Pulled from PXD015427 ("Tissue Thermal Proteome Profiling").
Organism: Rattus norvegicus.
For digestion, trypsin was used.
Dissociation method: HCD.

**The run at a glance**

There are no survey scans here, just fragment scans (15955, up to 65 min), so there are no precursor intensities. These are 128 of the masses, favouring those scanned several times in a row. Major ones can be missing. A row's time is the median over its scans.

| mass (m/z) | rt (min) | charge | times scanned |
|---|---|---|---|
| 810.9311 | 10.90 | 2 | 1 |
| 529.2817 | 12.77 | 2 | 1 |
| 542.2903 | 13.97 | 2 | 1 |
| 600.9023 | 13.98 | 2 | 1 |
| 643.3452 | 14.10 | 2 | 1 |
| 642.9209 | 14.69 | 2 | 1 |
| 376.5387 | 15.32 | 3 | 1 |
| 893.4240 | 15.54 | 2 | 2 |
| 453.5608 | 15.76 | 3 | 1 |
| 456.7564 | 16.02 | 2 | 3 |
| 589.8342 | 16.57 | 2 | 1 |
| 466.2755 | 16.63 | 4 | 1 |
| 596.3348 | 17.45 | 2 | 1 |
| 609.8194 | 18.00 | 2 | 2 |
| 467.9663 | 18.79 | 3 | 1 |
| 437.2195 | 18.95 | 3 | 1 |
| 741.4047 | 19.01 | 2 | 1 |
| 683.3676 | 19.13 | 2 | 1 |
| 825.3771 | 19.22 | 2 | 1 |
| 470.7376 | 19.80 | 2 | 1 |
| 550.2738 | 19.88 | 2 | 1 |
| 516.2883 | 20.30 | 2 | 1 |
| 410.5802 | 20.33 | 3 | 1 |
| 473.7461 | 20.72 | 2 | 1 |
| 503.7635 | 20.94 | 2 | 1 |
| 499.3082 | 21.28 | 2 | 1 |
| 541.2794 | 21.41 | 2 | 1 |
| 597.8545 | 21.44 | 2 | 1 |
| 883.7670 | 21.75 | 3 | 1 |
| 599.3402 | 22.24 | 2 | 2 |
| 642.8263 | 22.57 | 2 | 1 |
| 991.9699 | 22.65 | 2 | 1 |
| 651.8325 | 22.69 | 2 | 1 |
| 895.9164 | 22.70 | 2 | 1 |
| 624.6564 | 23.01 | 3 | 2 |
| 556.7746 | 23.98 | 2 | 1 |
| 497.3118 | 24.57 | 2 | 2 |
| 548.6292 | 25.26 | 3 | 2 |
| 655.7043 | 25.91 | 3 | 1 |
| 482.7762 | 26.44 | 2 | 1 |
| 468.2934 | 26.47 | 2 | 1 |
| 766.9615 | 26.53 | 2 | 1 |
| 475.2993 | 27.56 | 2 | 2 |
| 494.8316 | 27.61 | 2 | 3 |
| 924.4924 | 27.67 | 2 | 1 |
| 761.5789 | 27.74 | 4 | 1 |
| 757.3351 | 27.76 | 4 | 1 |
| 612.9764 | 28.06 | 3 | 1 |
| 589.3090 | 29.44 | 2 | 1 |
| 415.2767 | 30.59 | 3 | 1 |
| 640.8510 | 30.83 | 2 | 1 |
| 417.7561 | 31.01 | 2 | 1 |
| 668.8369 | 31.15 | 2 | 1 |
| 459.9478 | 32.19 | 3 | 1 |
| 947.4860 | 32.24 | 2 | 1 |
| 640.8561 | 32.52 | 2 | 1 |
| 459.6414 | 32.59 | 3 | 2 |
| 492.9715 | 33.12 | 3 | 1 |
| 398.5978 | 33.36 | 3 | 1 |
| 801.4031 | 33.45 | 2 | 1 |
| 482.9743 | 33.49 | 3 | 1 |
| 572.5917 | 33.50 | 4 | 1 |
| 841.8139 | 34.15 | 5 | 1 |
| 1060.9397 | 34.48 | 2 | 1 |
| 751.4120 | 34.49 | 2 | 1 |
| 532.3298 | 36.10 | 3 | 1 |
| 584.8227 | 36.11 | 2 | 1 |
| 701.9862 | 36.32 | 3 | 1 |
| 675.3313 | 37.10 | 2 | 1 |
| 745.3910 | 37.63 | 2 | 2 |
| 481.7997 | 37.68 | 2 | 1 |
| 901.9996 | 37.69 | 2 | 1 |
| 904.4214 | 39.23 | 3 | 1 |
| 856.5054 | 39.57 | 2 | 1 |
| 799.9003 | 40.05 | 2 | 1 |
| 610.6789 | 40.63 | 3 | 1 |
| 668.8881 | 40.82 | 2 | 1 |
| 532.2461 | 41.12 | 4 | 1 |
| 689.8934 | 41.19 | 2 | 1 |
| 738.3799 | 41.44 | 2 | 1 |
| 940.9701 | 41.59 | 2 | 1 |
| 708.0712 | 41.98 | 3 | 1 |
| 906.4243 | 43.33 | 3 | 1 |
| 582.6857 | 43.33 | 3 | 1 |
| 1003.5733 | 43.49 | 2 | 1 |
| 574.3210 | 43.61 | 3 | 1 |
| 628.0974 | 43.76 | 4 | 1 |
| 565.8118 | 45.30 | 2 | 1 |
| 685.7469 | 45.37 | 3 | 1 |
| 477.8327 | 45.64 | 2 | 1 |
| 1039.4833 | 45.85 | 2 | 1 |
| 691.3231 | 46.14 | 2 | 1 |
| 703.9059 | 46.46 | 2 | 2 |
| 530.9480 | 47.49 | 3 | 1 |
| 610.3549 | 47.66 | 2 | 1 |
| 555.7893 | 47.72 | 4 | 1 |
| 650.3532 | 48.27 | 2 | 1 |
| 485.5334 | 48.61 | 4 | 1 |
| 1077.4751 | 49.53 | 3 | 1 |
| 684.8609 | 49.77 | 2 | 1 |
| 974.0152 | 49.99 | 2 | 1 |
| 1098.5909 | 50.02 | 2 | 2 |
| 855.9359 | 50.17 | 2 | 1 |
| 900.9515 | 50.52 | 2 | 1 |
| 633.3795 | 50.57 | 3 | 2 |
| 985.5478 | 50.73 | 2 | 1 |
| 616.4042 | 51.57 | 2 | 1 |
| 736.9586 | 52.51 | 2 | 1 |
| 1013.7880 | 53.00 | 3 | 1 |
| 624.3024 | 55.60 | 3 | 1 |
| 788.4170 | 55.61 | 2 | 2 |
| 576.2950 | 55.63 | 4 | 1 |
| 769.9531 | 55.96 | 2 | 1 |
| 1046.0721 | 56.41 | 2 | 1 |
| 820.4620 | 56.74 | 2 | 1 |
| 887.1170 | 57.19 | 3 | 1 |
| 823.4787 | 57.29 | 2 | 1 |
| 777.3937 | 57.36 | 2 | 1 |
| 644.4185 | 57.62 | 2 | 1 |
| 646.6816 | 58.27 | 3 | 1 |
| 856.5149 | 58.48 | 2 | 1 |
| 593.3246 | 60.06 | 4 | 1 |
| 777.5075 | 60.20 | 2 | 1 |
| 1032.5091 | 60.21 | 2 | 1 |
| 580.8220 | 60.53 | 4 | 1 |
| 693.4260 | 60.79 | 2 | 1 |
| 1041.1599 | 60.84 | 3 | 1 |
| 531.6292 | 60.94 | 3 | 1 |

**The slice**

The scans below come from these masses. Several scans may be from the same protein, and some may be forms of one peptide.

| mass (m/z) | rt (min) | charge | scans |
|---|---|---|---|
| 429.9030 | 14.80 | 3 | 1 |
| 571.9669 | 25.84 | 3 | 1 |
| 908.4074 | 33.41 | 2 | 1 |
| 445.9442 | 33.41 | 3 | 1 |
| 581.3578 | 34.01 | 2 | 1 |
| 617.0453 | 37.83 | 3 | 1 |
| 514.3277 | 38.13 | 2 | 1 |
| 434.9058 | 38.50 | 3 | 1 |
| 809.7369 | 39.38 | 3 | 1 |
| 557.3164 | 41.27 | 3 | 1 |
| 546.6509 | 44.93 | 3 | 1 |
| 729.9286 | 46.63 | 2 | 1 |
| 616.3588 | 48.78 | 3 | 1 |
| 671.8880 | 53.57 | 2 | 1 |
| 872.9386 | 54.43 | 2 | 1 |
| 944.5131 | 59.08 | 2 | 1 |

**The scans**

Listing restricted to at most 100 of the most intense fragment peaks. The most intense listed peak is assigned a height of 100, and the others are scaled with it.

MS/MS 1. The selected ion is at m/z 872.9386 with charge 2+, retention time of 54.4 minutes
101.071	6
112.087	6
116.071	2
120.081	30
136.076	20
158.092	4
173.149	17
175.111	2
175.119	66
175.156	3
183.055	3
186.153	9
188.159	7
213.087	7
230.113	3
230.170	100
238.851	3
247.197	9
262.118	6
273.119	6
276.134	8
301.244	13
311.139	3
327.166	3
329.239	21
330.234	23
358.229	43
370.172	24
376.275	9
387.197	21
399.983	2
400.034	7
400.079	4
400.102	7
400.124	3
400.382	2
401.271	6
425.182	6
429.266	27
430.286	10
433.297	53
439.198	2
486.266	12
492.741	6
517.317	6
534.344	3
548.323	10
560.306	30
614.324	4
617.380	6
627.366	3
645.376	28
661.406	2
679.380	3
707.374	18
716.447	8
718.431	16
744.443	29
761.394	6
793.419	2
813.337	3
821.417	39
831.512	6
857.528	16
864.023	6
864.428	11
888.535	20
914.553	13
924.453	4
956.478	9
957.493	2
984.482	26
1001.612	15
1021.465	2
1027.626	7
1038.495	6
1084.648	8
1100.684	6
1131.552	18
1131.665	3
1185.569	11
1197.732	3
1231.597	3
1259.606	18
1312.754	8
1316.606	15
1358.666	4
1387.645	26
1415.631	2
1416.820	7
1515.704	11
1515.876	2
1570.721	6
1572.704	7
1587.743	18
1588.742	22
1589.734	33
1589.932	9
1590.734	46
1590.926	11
Peak assignments: y1 (175.12) | y3 (387.20) | y4 (486.27) | y5 (614.32) | y6 (761.39) | y7 (924.45) | y8 (1038.50) | y9 (1185.57) | y10 (1316.61) | y11 (1387.65) | b1 (358.23) | b2 (429.27) | b3 (560.31) | b4 (707.37) | b5 (821.42) | b6 (984.48) | b7 (1131.55) | b8 (1259.61) | b9 (1358.67) | y1-NH3 (158.09) | y2-NH3 (273.12) | y3-NH3 (370.17) | y8-NH3 (1021.47) | a1 (330.23) | a2 (401.27) | a4 (679.38) | a5 (793.42) | precursor-NH3^2 (864.43) | internal PD (213.09) | internal FN (262.12) | internal FQ (276.13) | internal YF (311.14) | internal FNY (425.18) | internal YFQ (439.20) | Q immonium (101.07) | R-NH3 immonium (112.09) | F immonium (120.08) | Y immonium (136.08) | cleaved tag (230.17)
Rank 1: (tmt)-QAMFNYFQVPDR [99%]

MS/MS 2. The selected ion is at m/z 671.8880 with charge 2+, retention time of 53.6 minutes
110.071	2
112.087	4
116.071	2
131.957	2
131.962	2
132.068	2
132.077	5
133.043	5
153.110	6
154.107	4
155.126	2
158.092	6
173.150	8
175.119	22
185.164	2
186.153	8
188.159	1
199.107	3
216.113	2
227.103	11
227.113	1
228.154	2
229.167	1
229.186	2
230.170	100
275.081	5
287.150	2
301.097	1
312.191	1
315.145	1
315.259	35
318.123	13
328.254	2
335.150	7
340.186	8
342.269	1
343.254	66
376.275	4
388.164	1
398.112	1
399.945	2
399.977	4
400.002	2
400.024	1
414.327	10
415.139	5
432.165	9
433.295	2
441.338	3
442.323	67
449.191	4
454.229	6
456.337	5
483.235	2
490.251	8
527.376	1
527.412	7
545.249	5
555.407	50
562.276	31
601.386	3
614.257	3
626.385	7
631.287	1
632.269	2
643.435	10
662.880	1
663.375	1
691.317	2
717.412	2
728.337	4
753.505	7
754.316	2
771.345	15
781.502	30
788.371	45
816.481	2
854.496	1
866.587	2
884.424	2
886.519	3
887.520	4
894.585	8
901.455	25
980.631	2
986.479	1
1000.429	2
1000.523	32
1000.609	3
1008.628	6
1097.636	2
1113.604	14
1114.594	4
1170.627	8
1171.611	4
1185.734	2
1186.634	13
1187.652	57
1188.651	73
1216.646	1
Peak assignments: y1 (175.12) | y2 (335.15) | y3 (449.19) | y4 (562.28) | y5 (691.32) | y6 (788.37) | y7 (901.46) | y8 (1000.52) | b1 (343.25) | b2 (442.32) | b3 (555.41) | b5 (781.50) | b6 (894.59) | b7 (1008.63) | y1-NH3 (158.09) | y2-NH3 (318.12) | y3-NH3 (432.17) | y4-NH3 (545.25) | y6-NH3 (771.35) | y7-NH3 (884.42) | a1 (315.26) | a2 (414.33) | a3 (527.41) | a5 (753.51) | a6 (866.59) | a7 (980.63) | precursor-H2O^2 (662.88) | precursor-NH3^2 (663.38) | internal PE-CO (199.11) | internal PE (227.10) | internal NC(cam) (275.08) | internal LPE (340.19) | internal LNC(cam) (388.16) | internal PELN (454.23) | internal PELNC(cam) (614.26) | R-NH3 immonium (112.09) | C(cam) immonium (133.04) | cleaved tag (230.17)
Rank 1: (tmt)-LVLPELNC(cam)R [99%]

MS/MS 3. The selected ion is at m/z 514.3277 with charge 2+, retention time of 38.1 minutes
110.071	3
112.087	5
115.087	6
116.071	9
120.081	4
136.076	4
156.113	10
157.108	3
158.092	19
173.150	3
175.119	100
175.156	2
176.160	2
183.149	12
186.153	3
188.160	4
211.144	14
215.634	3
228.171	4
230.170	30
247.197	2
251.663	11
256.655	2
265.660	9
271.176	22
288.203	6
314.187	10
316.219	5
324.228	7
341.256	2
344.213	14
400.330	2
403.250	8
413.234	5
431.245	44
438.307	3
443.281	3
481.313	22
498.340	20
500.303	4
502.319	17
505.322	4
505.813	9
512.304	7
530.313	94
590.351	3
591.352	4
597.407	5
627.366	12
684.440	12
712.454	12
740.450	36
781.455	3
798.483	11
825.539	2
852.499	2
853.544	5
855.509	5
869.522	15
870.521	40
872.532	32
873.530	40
Peak assignments: y1 (175.12) | y2 (288.20) | y4 (498.34) | y5 (597.41) | y6 (684.44) | b1 (344.21) | b2 (431.25) | b3 (530.31) | b4 (627.37) | b5 (740.45) | y1-H2O (157.11) | y1-NH3 (158.09) | y2-NH3 (271.18) | y4-NH3 (481.31) | b2-H2O (413.23) | b3-H2O (512.30) | a1 (316.22) | a2 (403.25) | a3 (502.32) | a5 (712.45) | precursor-H2O^2 (505.32) | precursor-NH3^2 (505.81) | internal PI-CO (183.15) | internal PI (211.14) | internal PIL (324.23) | R-NH3 immonium (112.09) | cleaved tag (230.17)
Rank 1: (tmt)-NSVPILR [99%]

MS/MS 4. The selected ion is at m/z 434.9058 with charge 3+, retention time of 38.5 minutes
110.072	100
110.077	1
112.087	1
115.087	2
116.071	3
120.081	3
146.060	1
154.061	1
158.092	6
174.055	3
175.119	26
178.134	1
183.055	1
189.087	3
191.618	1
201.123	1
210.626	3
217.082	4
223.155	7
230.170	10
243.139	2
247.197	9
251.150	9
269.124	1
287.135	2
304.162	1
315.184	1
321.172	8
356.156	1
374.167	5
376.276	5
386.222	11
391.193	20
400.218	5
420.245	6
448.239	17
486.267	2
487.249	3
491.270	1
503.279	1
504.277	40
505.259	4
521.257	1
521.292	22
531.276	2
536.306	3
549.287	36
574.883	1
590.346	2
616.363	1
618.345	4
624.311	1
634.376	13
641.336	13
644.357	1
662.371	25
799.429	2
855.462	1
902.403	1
Peak assignments: y1 (175.12) | y2 (304.16) | y3 (391.19) | y4 (504.28) | y5 (641.34) | y5^2 (321.17) | y7 (855.46) | b1 (448.24) | b2 (549.29) | b3 (662.37) | b4 (799.43) | b4^2 (400.22) | y1-NH3 (158.09) | y2-NH3 (287.14) | y3-NH3 (374.17) | y4-H2O (486.27) | y4-NH3 (487.25) | y5-NH3 (624.31) | b2-H2O (531.28) | b3-H2O (644.36) | b6-H2O^2 (491.27) | a1 (420.25) | a2 (521.29) | a3 (634.38) | internal SE-CO (189.09) | internal LS (201.12) | internal SE (217.08) | internal LH-CO (223.16) | internal LH (251.15) | H immonium (110.07) | R-NH3 immonium (112.09) | cleaved tag (230.17)
Rank 1: (tmt)-W(diox)TLHLSER [90%]

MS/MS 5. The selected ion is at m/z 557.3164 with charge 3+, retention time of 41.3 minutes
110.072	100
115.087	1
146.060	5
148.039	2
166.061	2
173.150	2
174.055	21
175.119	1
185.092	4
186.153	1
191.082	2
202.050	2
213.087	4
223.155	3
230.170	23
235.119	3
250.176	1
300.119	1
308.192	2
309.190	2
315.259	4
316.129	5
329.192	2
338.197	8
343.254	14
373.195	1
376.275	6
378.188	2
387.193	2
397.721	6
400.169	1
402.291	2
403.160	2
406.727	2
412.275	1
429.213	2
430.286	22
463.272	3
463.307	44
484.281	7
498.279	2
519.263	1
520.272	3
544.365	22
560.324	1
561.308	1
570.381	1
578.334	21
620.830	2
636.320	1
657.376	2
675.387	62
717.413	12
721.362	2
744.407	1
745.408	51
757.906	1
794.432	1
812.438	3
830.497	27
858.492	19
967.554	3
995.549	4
Peak assignments: y1 (376.28) | y2 (463.31) | y3 (578.33) | y4 (675.39) | y4^2 (338.20) | y5^2 (406.73) | y6^2 (463.27) | y8^2 (620.83) | b1 (343.25) | b2 (430.29) | b4 (745.41) | b5 (858.49) | b6 (995.55) | b6^2 (498.28) | y2-H2O^2 (223.16) | y3-H2O (560.32) | y3-NH3 (561.31) | y4-H2O (657.38) | y4-H2O^2 (329.19) | y5-H2O (794.43) | y5-H2O^2 (397.72) | b2-H2O (412.28) | a1 (315.26) | a2 (402.29) | a4 (717.41) | a5 (830.50) | a6 (967.55) | internal SP (185.09) | internal PD (213.09) | internal HP (235.12) | internal PDS (300.12) | internal PW(diox) (316.13) | internal SPW(diox) (403.16) | internal PW(diox)I (429.21) | H immonium (110.07) | cleaved tag (230.17)
Rank 1: (tmt)-LSPW(diox)IHPDSK(tmt) [90%]

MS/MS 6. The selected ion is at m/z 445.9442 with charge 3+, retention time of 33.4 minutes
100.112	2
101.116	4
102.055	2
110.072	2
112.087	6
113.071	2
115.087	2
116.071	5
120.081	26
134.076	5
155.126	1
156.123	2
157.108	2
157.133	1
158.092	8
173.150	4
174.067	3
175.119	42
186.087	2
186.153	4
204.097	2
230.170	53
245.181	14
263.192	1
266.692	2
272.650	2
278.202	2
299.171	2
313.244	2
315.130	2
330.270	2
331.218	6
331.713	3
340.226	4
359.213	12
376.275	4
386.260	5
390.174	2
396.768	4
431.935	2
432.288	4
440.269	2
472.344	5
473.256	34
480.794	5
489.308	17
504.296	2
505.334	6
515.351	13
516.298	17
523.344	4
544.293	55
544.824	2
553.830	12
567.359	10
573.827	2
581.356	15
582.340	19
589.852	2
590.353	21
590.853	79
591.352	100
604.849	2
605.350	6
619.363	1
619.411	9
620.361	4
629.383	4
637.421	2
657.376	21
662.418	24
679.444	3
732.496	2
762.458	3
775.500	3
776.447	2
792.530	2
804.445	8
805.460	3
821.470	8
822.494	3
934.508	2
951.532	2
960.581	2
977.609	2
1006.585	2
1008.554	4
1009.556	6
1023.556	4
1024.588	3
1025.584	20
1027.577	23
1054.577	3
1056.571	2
Peak assignments: y1 (175.12) | y2^2 (266.69) | y3 (679.44) | y3^2 (340.23) | y4 (792.53) | y4^2 (396.77) | y5^2 (432.29) | y6 (977.61) | y6^2 (489.31) | b1 (359.21) | b2 (473.26) | b3 (544.29) | b4 (657.38) | b5 (804.45) | b6^2 (581.36) | y1-H2O (157.11) | y1-NH3 (158.09) | y2-NH3 (515.35) | y3-NH3 (662.42) | y3-NH3^2 (331.71) | y4-NH3 (775.50) | y6-NH3 (960.58) | y6-NH3^2 (480.79) | a1 (331.22) | a3 (516.30) | a4 (629.38) | a5 (776.45) | precursor-NH3^3 (440.27) | internal NAL (299.17) | E immonium (102.06) | R-NH3 immonium (112.09) | F immonium (120.08) | cleaved tag (230.17)
Rank 1: (tmt)-ENALFK(tmt)R [99%]

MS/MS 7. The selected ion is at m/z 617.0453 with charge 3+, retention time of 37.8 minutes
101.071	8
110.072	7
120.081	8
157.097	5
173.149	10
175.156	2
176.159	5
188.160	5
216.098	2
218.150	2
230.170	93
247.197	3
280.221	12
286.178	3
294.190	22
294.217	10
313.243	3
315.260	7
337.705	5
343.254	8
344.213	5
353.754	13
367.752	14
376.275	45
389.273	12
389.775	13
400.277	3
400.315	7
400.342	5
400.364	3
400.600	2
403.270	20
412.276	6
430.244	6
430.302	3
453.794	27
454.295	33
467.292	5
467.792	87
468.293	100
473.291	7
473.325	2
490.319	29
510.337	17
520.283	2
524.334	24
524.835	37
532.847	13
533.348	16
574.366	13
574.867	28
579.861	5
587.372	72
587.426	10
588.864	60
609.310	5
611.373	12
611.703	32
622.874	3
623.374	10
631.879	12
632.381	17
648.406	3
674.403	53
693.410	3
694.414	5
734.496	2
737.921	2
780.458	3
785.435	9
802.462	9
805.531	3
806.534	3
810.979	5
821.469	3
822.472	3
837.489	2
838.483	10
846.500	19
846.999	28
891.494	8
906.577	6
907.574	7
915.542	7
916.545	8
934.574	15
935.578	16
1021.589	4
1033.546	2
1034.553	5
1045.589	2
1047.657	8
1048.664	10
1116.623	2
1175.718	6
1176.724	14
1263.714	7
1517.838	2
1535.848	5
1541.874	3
Peak assignments: y1 (376.28) | y2 (490.32) | y3 (587.37) | y3^2 (294.19) | y4 (674.40) | y4^2 (337.71) | y5 (802.46) | y6 (915.54) | b1 (587.43) | b1^2 (294.22) | b2 (734.50) | b2^2 (367.75) | b3 (805.53) | b3^2 (403.27) | b4 (934.57) | b4^2 (467.79) | b5 (1047.66) | b5^2 (524.33) | b6 (1175.72) | b7^2 (631.88) | y2-NH3 (473.29) | y5-NH3 (785.44) | b7-H2O^2 (622.87) | a4 (906.58) | precursor-NH3^3 (611.37) | Q immonium (101.07) | F immonium (120.08) | cleaved tag (230.17) | b4^2 13C (468.29) | b7^2 13C (632.38) | b3 13C (806.53) | b4 13C (935.58) | b5 13C (1048.66)
Rank 1: (tmt)-K(tmt)FAELQSPNK(tmt) [99%]

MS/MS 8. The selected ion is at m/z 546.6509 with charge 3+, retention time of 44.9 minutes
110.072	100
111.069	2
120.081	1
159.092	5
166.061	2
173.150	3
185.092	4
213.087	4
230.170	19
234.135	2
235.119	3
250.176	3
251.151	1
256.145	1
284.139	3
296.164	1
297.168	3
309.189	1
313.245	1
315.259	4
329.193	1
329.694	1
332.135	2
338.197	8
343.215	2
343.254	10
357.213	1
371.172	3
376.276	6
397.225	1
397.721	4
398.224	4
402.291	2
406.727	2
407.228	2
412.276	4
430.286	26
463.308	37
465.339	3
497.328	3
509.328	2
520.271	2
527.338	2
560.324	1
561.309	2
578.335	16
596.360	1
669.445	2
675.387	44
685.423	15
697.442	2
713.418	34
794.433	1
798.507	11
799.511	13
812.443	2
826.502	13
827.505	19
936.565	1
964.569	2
Compared with scan 5, the neutral mass is about 32.00 Da lighter. The peaks in common include scan 5's b1, b2, y1, y2, y3, y4, y4^2 and y5^2. Shifted by that mass: scan 5's b4 to 713.42, b5 to 826.50.
Peak assignments: y1 (376.28) | y2 (463.31) | y3 (578.34) | y4 (675.39) | y4^2 (338.20) | y5 (812.44) | y5^2 (406.73) | b1 (343.25) | b2 (430.29) | b3 (527.34) | b4 (713.42) | b5 (826.50) | y3-H2O (560.32) | y3-NH3 (561.31) | y4-H2O^2 (329.19) | y5-H2O (794.43) | y5-H2O^2 (397.72) | b2-H2O (412.28) | b3-H2O (509.33) | a1 (315.26) | a2 (402.29) | a4 (685.42) | a5 (798.51) | internal SP (185.09) | internal PD (213.09) | internal HP (235.12) | internal IH (251.15) | internal PW-CO (256.15) | internal PW (284.14) | internal SPW (371.17) | internal PWI (397.23) | H immonium (110.07) | W immonium (159.09) | cleaved tag (230.17)
Rank 1: (tmt)-LSPWIHPDSK(tmt) [99%]

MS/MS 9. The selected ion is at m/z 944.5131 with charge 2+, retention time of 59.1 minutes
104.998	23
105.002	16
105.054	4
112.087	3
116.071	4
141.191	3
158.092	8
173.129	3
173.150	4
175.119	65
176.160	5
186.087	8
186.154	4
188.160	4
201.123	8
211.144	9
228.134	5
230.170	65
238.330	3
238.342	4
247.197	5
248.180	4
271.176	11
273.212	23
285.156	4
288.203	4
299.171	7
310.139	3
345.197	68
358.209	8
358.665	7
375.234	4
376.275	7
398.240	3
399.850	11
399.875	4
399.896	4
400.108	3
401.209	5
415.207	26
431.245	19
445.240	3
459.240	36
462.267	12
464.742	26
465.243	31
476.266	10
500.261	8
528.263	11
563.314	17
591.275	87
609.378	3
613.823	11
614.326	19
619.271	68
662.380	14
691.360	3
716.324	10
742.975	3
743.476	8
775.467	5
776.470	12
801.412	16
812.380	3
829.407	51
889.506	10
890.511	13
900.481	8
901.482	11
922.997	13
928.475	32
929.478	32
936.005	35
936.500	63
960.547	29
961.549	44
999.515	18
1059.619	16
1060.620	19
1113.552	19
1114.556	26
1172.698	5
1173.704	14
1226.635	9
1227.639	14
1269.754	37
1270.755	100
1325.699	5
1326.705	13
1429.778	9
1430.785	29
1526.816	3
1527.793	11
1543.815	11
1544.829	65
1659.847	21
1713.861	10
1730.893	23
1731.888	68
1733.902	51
Peak assignments: y1 (175.12) | y2 (288.20) | y3 (375.23) | y4 (462.27) | y5 (563.31) | y6 (662.38) | y7 (775.47) | y8 (889.51) | y9 (960.55) | y10 (1059.62) | y11 (1172.70) | y12 (1269.75) | y13 (1429.78) | y14 (1543.82) | b1 (345.20) | b2 (459.24) | b3 (619.27) | b4 (716.32) | b5 (829.41) | b6 (928.48) | b7 (999.52) | b8 (1113.55) | b9 (1226.64) | b10 (1325.70) | y1-NH3 (158.09) | y2-NH3 (271.18) | y3-NH3 (358.21) | y4-NH3 (445.24) | b5-NH3 (812.38) | a2 (431.25) | a3 (591.28) | a5 (801.41) | a6 (900.48) | precursor-NH3^2 (936.01) | internal VAN (285.16) | internal ANL (299.17) | internal LVAN (398.24) | R-NH3 immonium (112.09) | cleaved tag (230.17) | b6 13C (929.48) | precursor-NH3^2 13C (936.50) | y10 13C (1060.62) | b8 13C (1114.56)
Rank 1: (tmt)-DNC(cam)PLVANLVTSSLR [99%]

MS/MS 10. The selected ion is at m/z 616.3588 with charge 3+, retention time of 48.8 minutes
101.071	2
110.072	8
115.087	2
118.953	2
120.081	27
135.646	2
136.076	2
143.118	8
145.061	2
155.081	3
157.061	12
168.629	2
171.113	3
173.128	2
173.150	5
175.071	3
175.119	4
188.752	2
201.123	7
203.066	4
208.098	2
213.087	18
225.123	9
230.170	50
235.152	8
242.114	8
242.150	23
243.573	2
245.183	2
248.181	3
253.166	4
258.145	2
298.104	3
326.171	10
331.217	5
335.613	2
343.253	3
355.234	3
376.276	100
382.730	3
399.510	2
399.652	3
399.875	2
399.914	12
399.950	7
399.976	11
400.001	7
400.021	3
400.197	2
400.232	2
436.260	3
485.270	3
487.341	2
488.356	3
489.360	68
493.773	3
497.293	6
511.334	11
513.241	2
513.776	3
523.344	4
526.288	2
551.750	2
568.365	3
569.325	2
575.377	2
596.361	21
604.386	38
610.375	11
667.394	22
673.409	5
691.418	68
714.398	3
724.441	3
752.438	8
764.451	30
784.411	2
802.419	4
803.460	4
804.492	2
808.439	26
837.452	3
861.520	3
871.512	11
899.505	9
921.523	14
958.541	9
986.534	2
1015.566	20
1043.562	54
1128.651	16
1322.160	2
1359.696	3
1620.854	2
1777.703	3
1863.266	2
Peak assignments: y1 (376.28) | y2 (489.36) | y2^2 (245.18) | y3 (604.39) | y4 (691.42) | y5 (804.49) | y6 (861.52) | y13^2 (803.46) | b2 (242.15) | b3 (355.23) | b4 (511.33) | b7 (752.44) | b8 (899.51) | b9 (986.53) | b9^2 (493.77) | b10 (1043.56) | y4-H2O (673.41) | b2-NH3 (225.12) | b10-NH3^2 (513.78) | a7 (724.44) | a8 (871.51) | a9 (958.54) | a10 (1015.57) | internal GL-CO (143.12) | internal GS (145.06) | internal PG (155.08) | internal GL (171.11) | internal LS-CO (173.13) | internal SD-CO (175.07) | internal LS (201.12) | internal SD (203.07) | internal PGS (242.11) | internal SGL (258.15) | Q immonium (101.07) | F immonium (120.08) | cleaved tag (230.17)
Rank 1: LQIRPGSFSGLSDLK(tmt) [99%]

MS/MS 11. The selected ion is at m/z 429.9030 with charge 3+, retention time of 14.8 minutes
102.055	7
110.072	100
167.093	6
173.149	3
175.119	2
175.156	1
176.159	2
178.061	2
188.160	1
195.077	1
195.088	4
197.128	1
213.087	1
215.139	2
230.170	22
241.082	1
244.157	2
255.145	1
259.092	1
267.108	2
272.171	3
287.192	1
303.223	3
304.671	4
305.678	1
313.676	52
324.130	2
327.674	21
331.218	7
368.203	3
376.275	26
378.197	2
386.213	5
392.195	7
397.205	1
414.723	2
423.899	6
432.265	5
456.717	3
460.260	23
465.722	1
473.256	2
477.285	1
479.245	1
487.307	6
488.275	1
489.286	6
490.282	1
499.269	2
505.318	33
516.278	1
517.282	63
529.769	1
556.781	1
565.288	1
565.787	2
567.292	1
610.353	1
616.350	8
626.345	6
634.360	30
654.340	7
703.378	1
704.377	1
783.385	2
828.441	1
Peak assignments: y1 (376.28) | y2 (505.32) | y3 (634.36) | y4^2 (386.21) | y5 (828.44) | y5^2 (414.72) | y6^2 (479.25) | b1 (331.22) | b2 (460.26) | b3 (517.28) | b4 (654.34) | b4^2 (327.67) | b5 (783.39) | b5^2 (392.20) | b6^2 (456.72) | y2-H2O (487.31) | y2-H2O^2 (244.16) | y3-H2O (616.35) | b3-H2O (499.27) | a1 (303.22) | a2 (432.27) | a3 (489.29) | a4 (626.35) | precursor-H2O^3 (423.90) | internal GH-CO (167.09) | internal GH (195.09) | internal EE-H2O (241.08) | internal EE (259.09) | internal HE (267.11) | internal EGH (324.13) | E immonium (102.06) | H immonium (110.07) | cleaved tag (230.17)
Rank 1: (tmt)-TEGHEEK(tmt) [99%]

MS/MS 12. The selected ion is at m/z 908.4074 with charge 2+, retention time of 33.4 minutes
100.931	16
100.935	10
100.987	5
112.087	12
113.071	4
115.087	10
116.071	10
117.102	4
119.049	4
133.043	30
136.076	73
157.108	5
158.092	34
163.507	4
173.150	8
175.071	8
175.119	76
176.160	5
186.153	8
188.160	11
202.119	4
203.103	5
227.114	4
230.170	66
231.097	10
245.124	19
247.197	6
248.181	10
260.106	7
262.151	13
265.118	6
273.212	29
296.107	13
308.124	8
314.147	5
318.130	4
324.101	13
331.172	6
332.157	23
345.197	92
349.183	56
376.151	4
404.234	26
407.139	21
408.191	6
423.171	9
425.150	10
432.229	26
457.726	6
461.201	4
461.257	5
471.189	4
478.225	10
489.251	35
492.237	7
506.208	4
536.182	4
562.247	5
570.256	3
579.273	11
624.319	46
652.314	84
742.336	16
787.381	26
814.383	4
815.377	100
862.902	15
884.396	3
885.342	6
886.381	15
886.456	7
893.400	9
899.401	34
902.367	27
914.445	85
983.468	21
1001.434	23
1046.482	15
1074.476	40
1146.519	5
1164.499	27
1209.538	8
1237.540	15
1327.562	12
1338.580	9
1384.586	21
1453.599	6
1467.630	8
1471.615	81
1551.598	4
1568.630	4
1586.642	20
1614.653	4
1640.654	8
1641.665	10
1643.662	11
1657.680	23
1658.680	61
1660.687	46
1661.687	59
Peak assignments: y1 (175.12) | y2 (262.15) | y3 (349.18) | y4 (478.23) | y5 (579.27) | y6 (742.34) | y7 (902.37) | y8 (1001.43) | y9 (1164.50) | y10 (1327.56) | y11 (1384.59) | y12 (1471.62) | b1 (345.20) | b2 (432.23) | b3 (489.25) | b4 (652.31) | b5 (815.38) | b6 (914.45) | b7 (1074.48) | b8 (1237.54) | b9 (1338.58) | b10 (1467.63) | y1-H2O (157.11) | y1-NH3 (158.09) | y2-NH3 (245.12) | y3-H2O (331.17) | y3-NH3 (332.16) | y4-NH3 (461.20) | y5-NH3 (562.25) | y7-NH3 (885.34) | y12-H2O (1453.60) | a2 (404.23) | a3 (461.26) | a4 (624.32) | a5 (787.38) | a6 (886.46) | a7 (1046.48) | a8 (1209.54) | precursor-H2O^2 (899.40) | internal SS (175.07) | internal TE-CO (203.10) | internal TE (231.10) | internal VC(cam) (260.11) | internal YT (265.12) | internal C(cam)Y-CO (296.11) | internal SGY (308.12) | internal TES (318.13) | internal C(cam)Y (324.10) | internal C(cam)YT-H2O (407.14) | internal YVC(cam) (423.17) | internal C(cam)YT (425.15) | internal SGYY (471.19) | R-NH3 immonium (112.09) | C(cam) immonium (133.04) | Y immonium (136.08) | cleaved tag (230.17)
Rank 1: (tmt)-DSGYYVC(cam)YTESSR [99%]

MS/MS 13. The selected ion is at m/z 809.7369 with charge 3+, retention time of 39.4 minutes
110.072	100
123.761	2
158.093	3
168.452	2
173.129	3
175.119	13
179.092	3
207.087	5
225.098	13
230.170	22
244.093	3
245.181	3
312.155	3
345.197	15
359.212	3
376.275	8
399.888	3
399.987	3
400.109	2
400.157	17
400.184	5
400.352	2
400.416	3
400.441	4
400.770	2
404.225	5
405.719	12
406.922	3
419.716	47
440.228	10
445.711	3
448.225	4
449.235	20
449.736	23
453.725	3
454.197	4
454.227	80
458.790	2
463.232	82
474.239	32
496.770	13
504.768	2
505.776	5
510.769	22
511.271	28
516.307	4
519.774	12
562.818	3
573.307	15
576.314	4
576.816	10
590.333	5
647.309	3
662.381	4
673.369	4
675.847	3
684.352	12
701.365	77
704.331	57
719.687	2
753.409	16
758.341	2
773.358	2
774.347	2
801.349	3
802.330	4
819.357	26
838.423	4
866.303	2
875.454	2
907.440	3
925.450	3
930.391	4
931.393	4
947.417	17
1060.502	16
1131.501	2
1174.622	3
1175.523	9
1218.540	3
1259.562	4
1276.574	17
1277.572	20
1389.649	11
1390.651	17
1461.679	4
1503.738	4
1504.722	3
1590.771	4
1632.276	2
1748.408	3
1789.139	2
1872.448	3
Peak assignments: y1 (175.12) | y3 (404.23) | y5 (647.31) | y6 (704.33) | y7 (819.36) | y8 (947.42) | y9 (1060.50) | y10 (1175.52) | y11 (1276.57) | y12 (1389.65) | b1 (359.21) | b2 (474.24) | b3 (573.31) | b4 (701.37) | b5 (838.42) | b5^2 (419.72) | b6 (925.45) | b6^2 (463.23) | b7^2 (519.77) | b8^2 (576.31) | b10^2 (684.35) | y1-NH3 (158.09) | y7-H2O (801.35) | y7-NH3 (802.33) | y8-NH3 (930.39) | b6-H2O (907.44) | b6-H2O^2 (454.23) | b7-H2O^2 (510.77) | a4 (673.37) | internal HS-H2O (207.09) | internal HS (225.10) | internal QN(deam) (244.09) | H immonium (110.07) | cleaved tag (230.17) | y8-NH3 13C (931.39) | y11 13C (1277.57) | y12 13C (1390.65)
Rank 1: (tmt)-EDVQHSIITDLQN(deam)GNEQTR [99%]

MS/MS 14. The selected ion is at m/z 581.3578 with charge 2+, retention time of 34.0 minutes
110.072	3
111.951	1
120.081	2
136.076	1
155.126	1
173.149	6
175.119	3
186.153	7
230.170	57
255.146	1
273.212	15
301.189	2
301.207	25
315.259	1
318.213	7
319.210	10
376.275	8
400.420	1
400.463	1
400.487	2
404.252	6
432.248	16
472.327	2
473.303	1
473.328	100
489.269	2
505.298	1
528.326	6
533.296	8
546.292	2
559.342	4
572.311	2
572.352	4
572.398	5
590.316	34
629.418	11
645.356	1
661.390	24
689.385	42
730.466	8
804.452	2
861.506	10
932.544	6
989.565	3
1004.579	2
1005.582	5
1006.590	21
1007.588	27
Peak assignments: y1 (376.28) | y2 (473.33) | y3 (572.40) | y4 (629.42) | y5 (730.47) | y6 (861.51) | b1 (301.21) | b2 (432.25) | b3 (533.30) | b4 (590.32) | b5 (689.39) | b4-H2O (572.31) | a1 (273.21) | a2 (404.25) | a3 (505.30) | a5 (661.39) | precursor-H2O^2 (572.35) | cleaved tag (230.17)
Rank 1: (tmt)-AMTGVPK(tmt) [99%]

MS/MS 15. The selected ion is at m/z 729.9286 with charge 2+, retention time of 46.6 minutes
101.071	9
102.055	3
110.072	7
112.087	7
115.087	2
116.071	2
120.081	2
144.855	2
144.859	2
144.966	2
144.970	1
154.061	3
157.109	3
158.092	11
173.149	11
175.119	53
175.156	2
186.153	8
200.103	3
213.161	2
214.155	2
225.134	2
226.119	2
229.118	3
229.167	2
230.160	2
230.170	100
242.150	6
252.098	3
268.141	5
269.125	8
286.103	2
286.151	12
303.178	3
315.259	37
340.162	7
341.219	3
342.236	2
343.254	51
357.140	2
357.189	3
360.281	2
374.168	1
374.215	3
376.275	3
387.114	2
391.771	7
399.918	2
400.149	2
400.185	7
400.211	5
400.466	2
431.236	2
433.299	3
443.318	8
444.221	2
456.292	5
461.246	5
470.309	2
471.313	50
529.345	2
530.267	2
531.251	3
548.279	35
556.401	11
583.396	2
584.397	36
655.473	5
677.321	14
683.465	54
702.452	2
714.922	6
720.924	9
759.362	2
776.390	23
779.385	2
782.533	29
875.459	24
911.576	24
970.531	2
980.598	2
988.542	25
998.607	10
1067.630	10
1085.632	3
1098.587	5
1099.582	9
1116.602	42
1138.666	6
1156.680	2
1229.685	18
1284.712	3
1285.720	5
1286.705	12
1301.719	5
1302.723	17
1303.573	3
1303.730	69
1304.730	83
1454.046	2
Peak assignments: y1 (175.12) | y2 (303.18) | y3 (374.22) | y4 (461.25) | y5 (548.28) | y6 (677.32) | y7 (776.39) | y8 (875.46) | y9 (988.54) | y10 (1116.60) | b1 (343.25) | b2 (471.31) | b3 (584.40) | b4 (683.47) | b5 (782.53) | b6 (911.58) | b7 (998.61) | b8 (1085.63) | b9 (1156.68) | y1-H2O (157.11) | y1-NH3 (158.09) | y2-NH3 (286.15) | y3-NH3 (357.19) | y4-NH3 (444.22) | y5-H2O (530.27) | y5-NH3 (531.25) | y7-NH3 (759.36) | y9-H2O (970.53) | y10-H2O (1098.59) | y10-NH3 (1099.58) | b7-H2O (980.60) | b8-H2O (1067.63) | b9-H2O (1138.67) | a1 (315.26) | a2 (443.32) | a3 (556.40) | a4 (655.47) | precursor-H2O^2 (720.92) | internal AQ (200.10) | internal LV (213.16) | internal QL-CO (214.16) | internal VE (229.12) | internal QL (242.15) | internal QLV (341.22) | internal SSAQ (374.17) | Q immonium (101.07) | E immonium (102.06) | R-NH3 immonium (112.09) | cleaved tag (230.17)
Rank 1: (tmt)-LQLVVESSAQR [99%]

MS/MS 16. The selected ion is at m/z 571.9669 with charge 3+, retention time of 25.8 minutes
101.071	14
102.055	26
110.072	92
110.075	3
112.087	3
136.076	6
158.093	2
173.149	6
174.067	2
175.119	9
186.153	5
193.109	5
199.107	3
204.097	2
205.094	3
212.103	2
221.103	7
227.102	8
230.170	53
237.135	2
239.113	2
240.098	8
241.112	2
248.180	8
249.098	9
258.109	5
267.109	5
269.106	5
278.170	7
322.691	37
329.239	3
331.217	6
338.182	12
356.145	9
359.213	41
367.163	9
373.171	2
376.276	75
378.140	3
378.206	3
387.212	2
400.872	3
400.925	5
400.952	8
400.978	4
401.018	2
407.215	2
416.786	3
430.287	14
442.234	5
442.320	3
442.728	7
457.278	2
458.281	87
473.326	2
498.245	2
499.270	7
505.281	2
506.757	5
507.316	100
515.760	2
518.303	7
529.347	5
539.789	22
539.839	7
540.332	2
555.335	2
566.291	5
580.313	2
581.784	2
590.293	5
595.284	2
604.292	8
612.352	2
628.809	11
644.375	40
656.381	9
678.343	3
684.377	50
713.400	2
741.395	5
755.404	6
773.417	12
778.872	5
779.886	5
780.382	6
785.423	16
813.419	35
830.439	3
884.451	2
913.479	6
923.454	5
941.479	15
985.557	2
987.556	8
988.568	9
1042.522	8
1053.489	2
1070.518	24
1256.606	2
Peak assignments: y1 (376.28) | y2 (507.32) | y3 (644.38) | y3^2 (322.69) | y4 (773.42) | y4^2 (387.21) | y6^2 (515.76) | y8 (1256.61) | y8^2 (628.81) | y9^2 (678.34) | b1 (359.21) | b2 (458.28) | b3 (555.34) | b4 (684.38) | b5 (813.42) | b6 (941.48) | b7 (1070.52) | b8^2 (604.29) | y4-H2O (755.40) | y4-H2O^2 (378.21) | y5-NH3 (884.45) | y5-H2O^2 (442.23) | y5-NH3^2 (442.73) | y6-H2O^2 (506.76) | b7-NH3 (1053.49) | b8-H2O^2 (595.28) | a1 (331.22) | a2 (430.29) | a4 (656.38) | a5 (785.42) | a6 (913.48) | a7 (1042.52) | precursor-NH3^3 (566.29) | internal PE-CO (199.11) | internal PE (227.10) | internal EH-CO (239.11) | internal EQ-H2O (240.10) | internal HM-CO (241.11) | internal EH-H2O (249.10) | internal EQ (258.11) | internal EH (267.11) | internal HM (269.11) | internal PEE (356.15) | Q immonium (101.07) | E immonium (102.06) | H immonium (110.07) | cleaved tag (230.17)
Rank 1: (tmt)-EVPEEQEHMK(tmt) [99%]

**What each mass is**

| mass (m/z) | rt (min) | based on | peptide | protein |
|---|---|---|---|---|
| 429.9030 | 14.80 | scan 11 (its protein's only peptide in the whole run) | (tmt)-TEGHEEK(tmt) | Map6 (rests on one peptide) |
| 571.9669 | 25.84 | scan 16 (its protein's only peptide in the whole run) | (tmt)-EVPEEQEHMK(tmt) | Agpat5 (rests on one peptide) |
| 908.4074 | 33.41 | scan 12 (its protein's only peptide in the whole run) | (tmt)-DSGYYVC(cam)YTESSR | Cd3e (rests on one peptide) |
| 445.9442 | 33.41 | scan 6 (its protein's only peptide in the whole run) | (tmt)-ENALFK(tmt)R | Naa15 (rests on one peptide) |
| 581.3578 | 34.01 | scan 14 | (tmt)-AMTGVPK(tmt) | Ccdc22 |
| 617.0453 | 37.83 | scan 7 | (tmt)-K(tmt)FAELQSPNK(tmt) | Cndp2 |
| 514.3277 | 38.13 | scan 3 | (tmt)-NSVPILR | Pold1 |
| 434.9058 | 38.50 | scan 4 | (tmt)-W(diox)TLHLSER | Abhd17b |
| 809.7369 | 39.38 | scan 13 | (tmt)-EDVQHSIITDLQN(deam)GNEQTR | Pold1 |
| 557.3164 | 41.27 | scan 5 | (tmt)-LSPW(diox)IHPDSK(tmt) | Prmt5 |
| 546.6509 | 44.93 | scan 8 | (tmt)-LSPWIHPDSK(tmt) | Prmt5 |
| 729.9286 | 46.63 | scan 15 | (tmt)-LQLVVESSAQR | Ccdc22 |
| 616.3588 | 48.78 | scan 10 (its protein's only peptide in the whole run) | LQIRPGSFSGLSDLK(tmt) | Tlr7 (rests on one peptide) |
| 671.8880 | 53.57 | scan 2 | (tmt)-LVLPELNC(cam)R | Ccdc22 |
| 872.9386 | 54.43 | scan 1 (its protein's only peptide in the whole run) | (tmt)-QAMFNYFQVPDR | Nagk (rests on one peptide) |
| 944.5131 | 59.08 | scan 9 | (tmt)-DNC(cam)PLVANLVTSSLR | Pold1 |

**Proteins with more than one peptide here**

- Scans 2, 14 and 15: 3 peptides of Coiled-coil domain-containing protein 22 (Ccdc22, P86182). These scans cover residues 169-177, 283-289 and 403-413 of its 627 residues.
- Scans 3, 9 and 13: 3 peptides of DNA polymerase delta catalytic subunit (Pold1, O54747). These scans cover residues 116-122, 483-501 and 831-845 of its 1103 residues.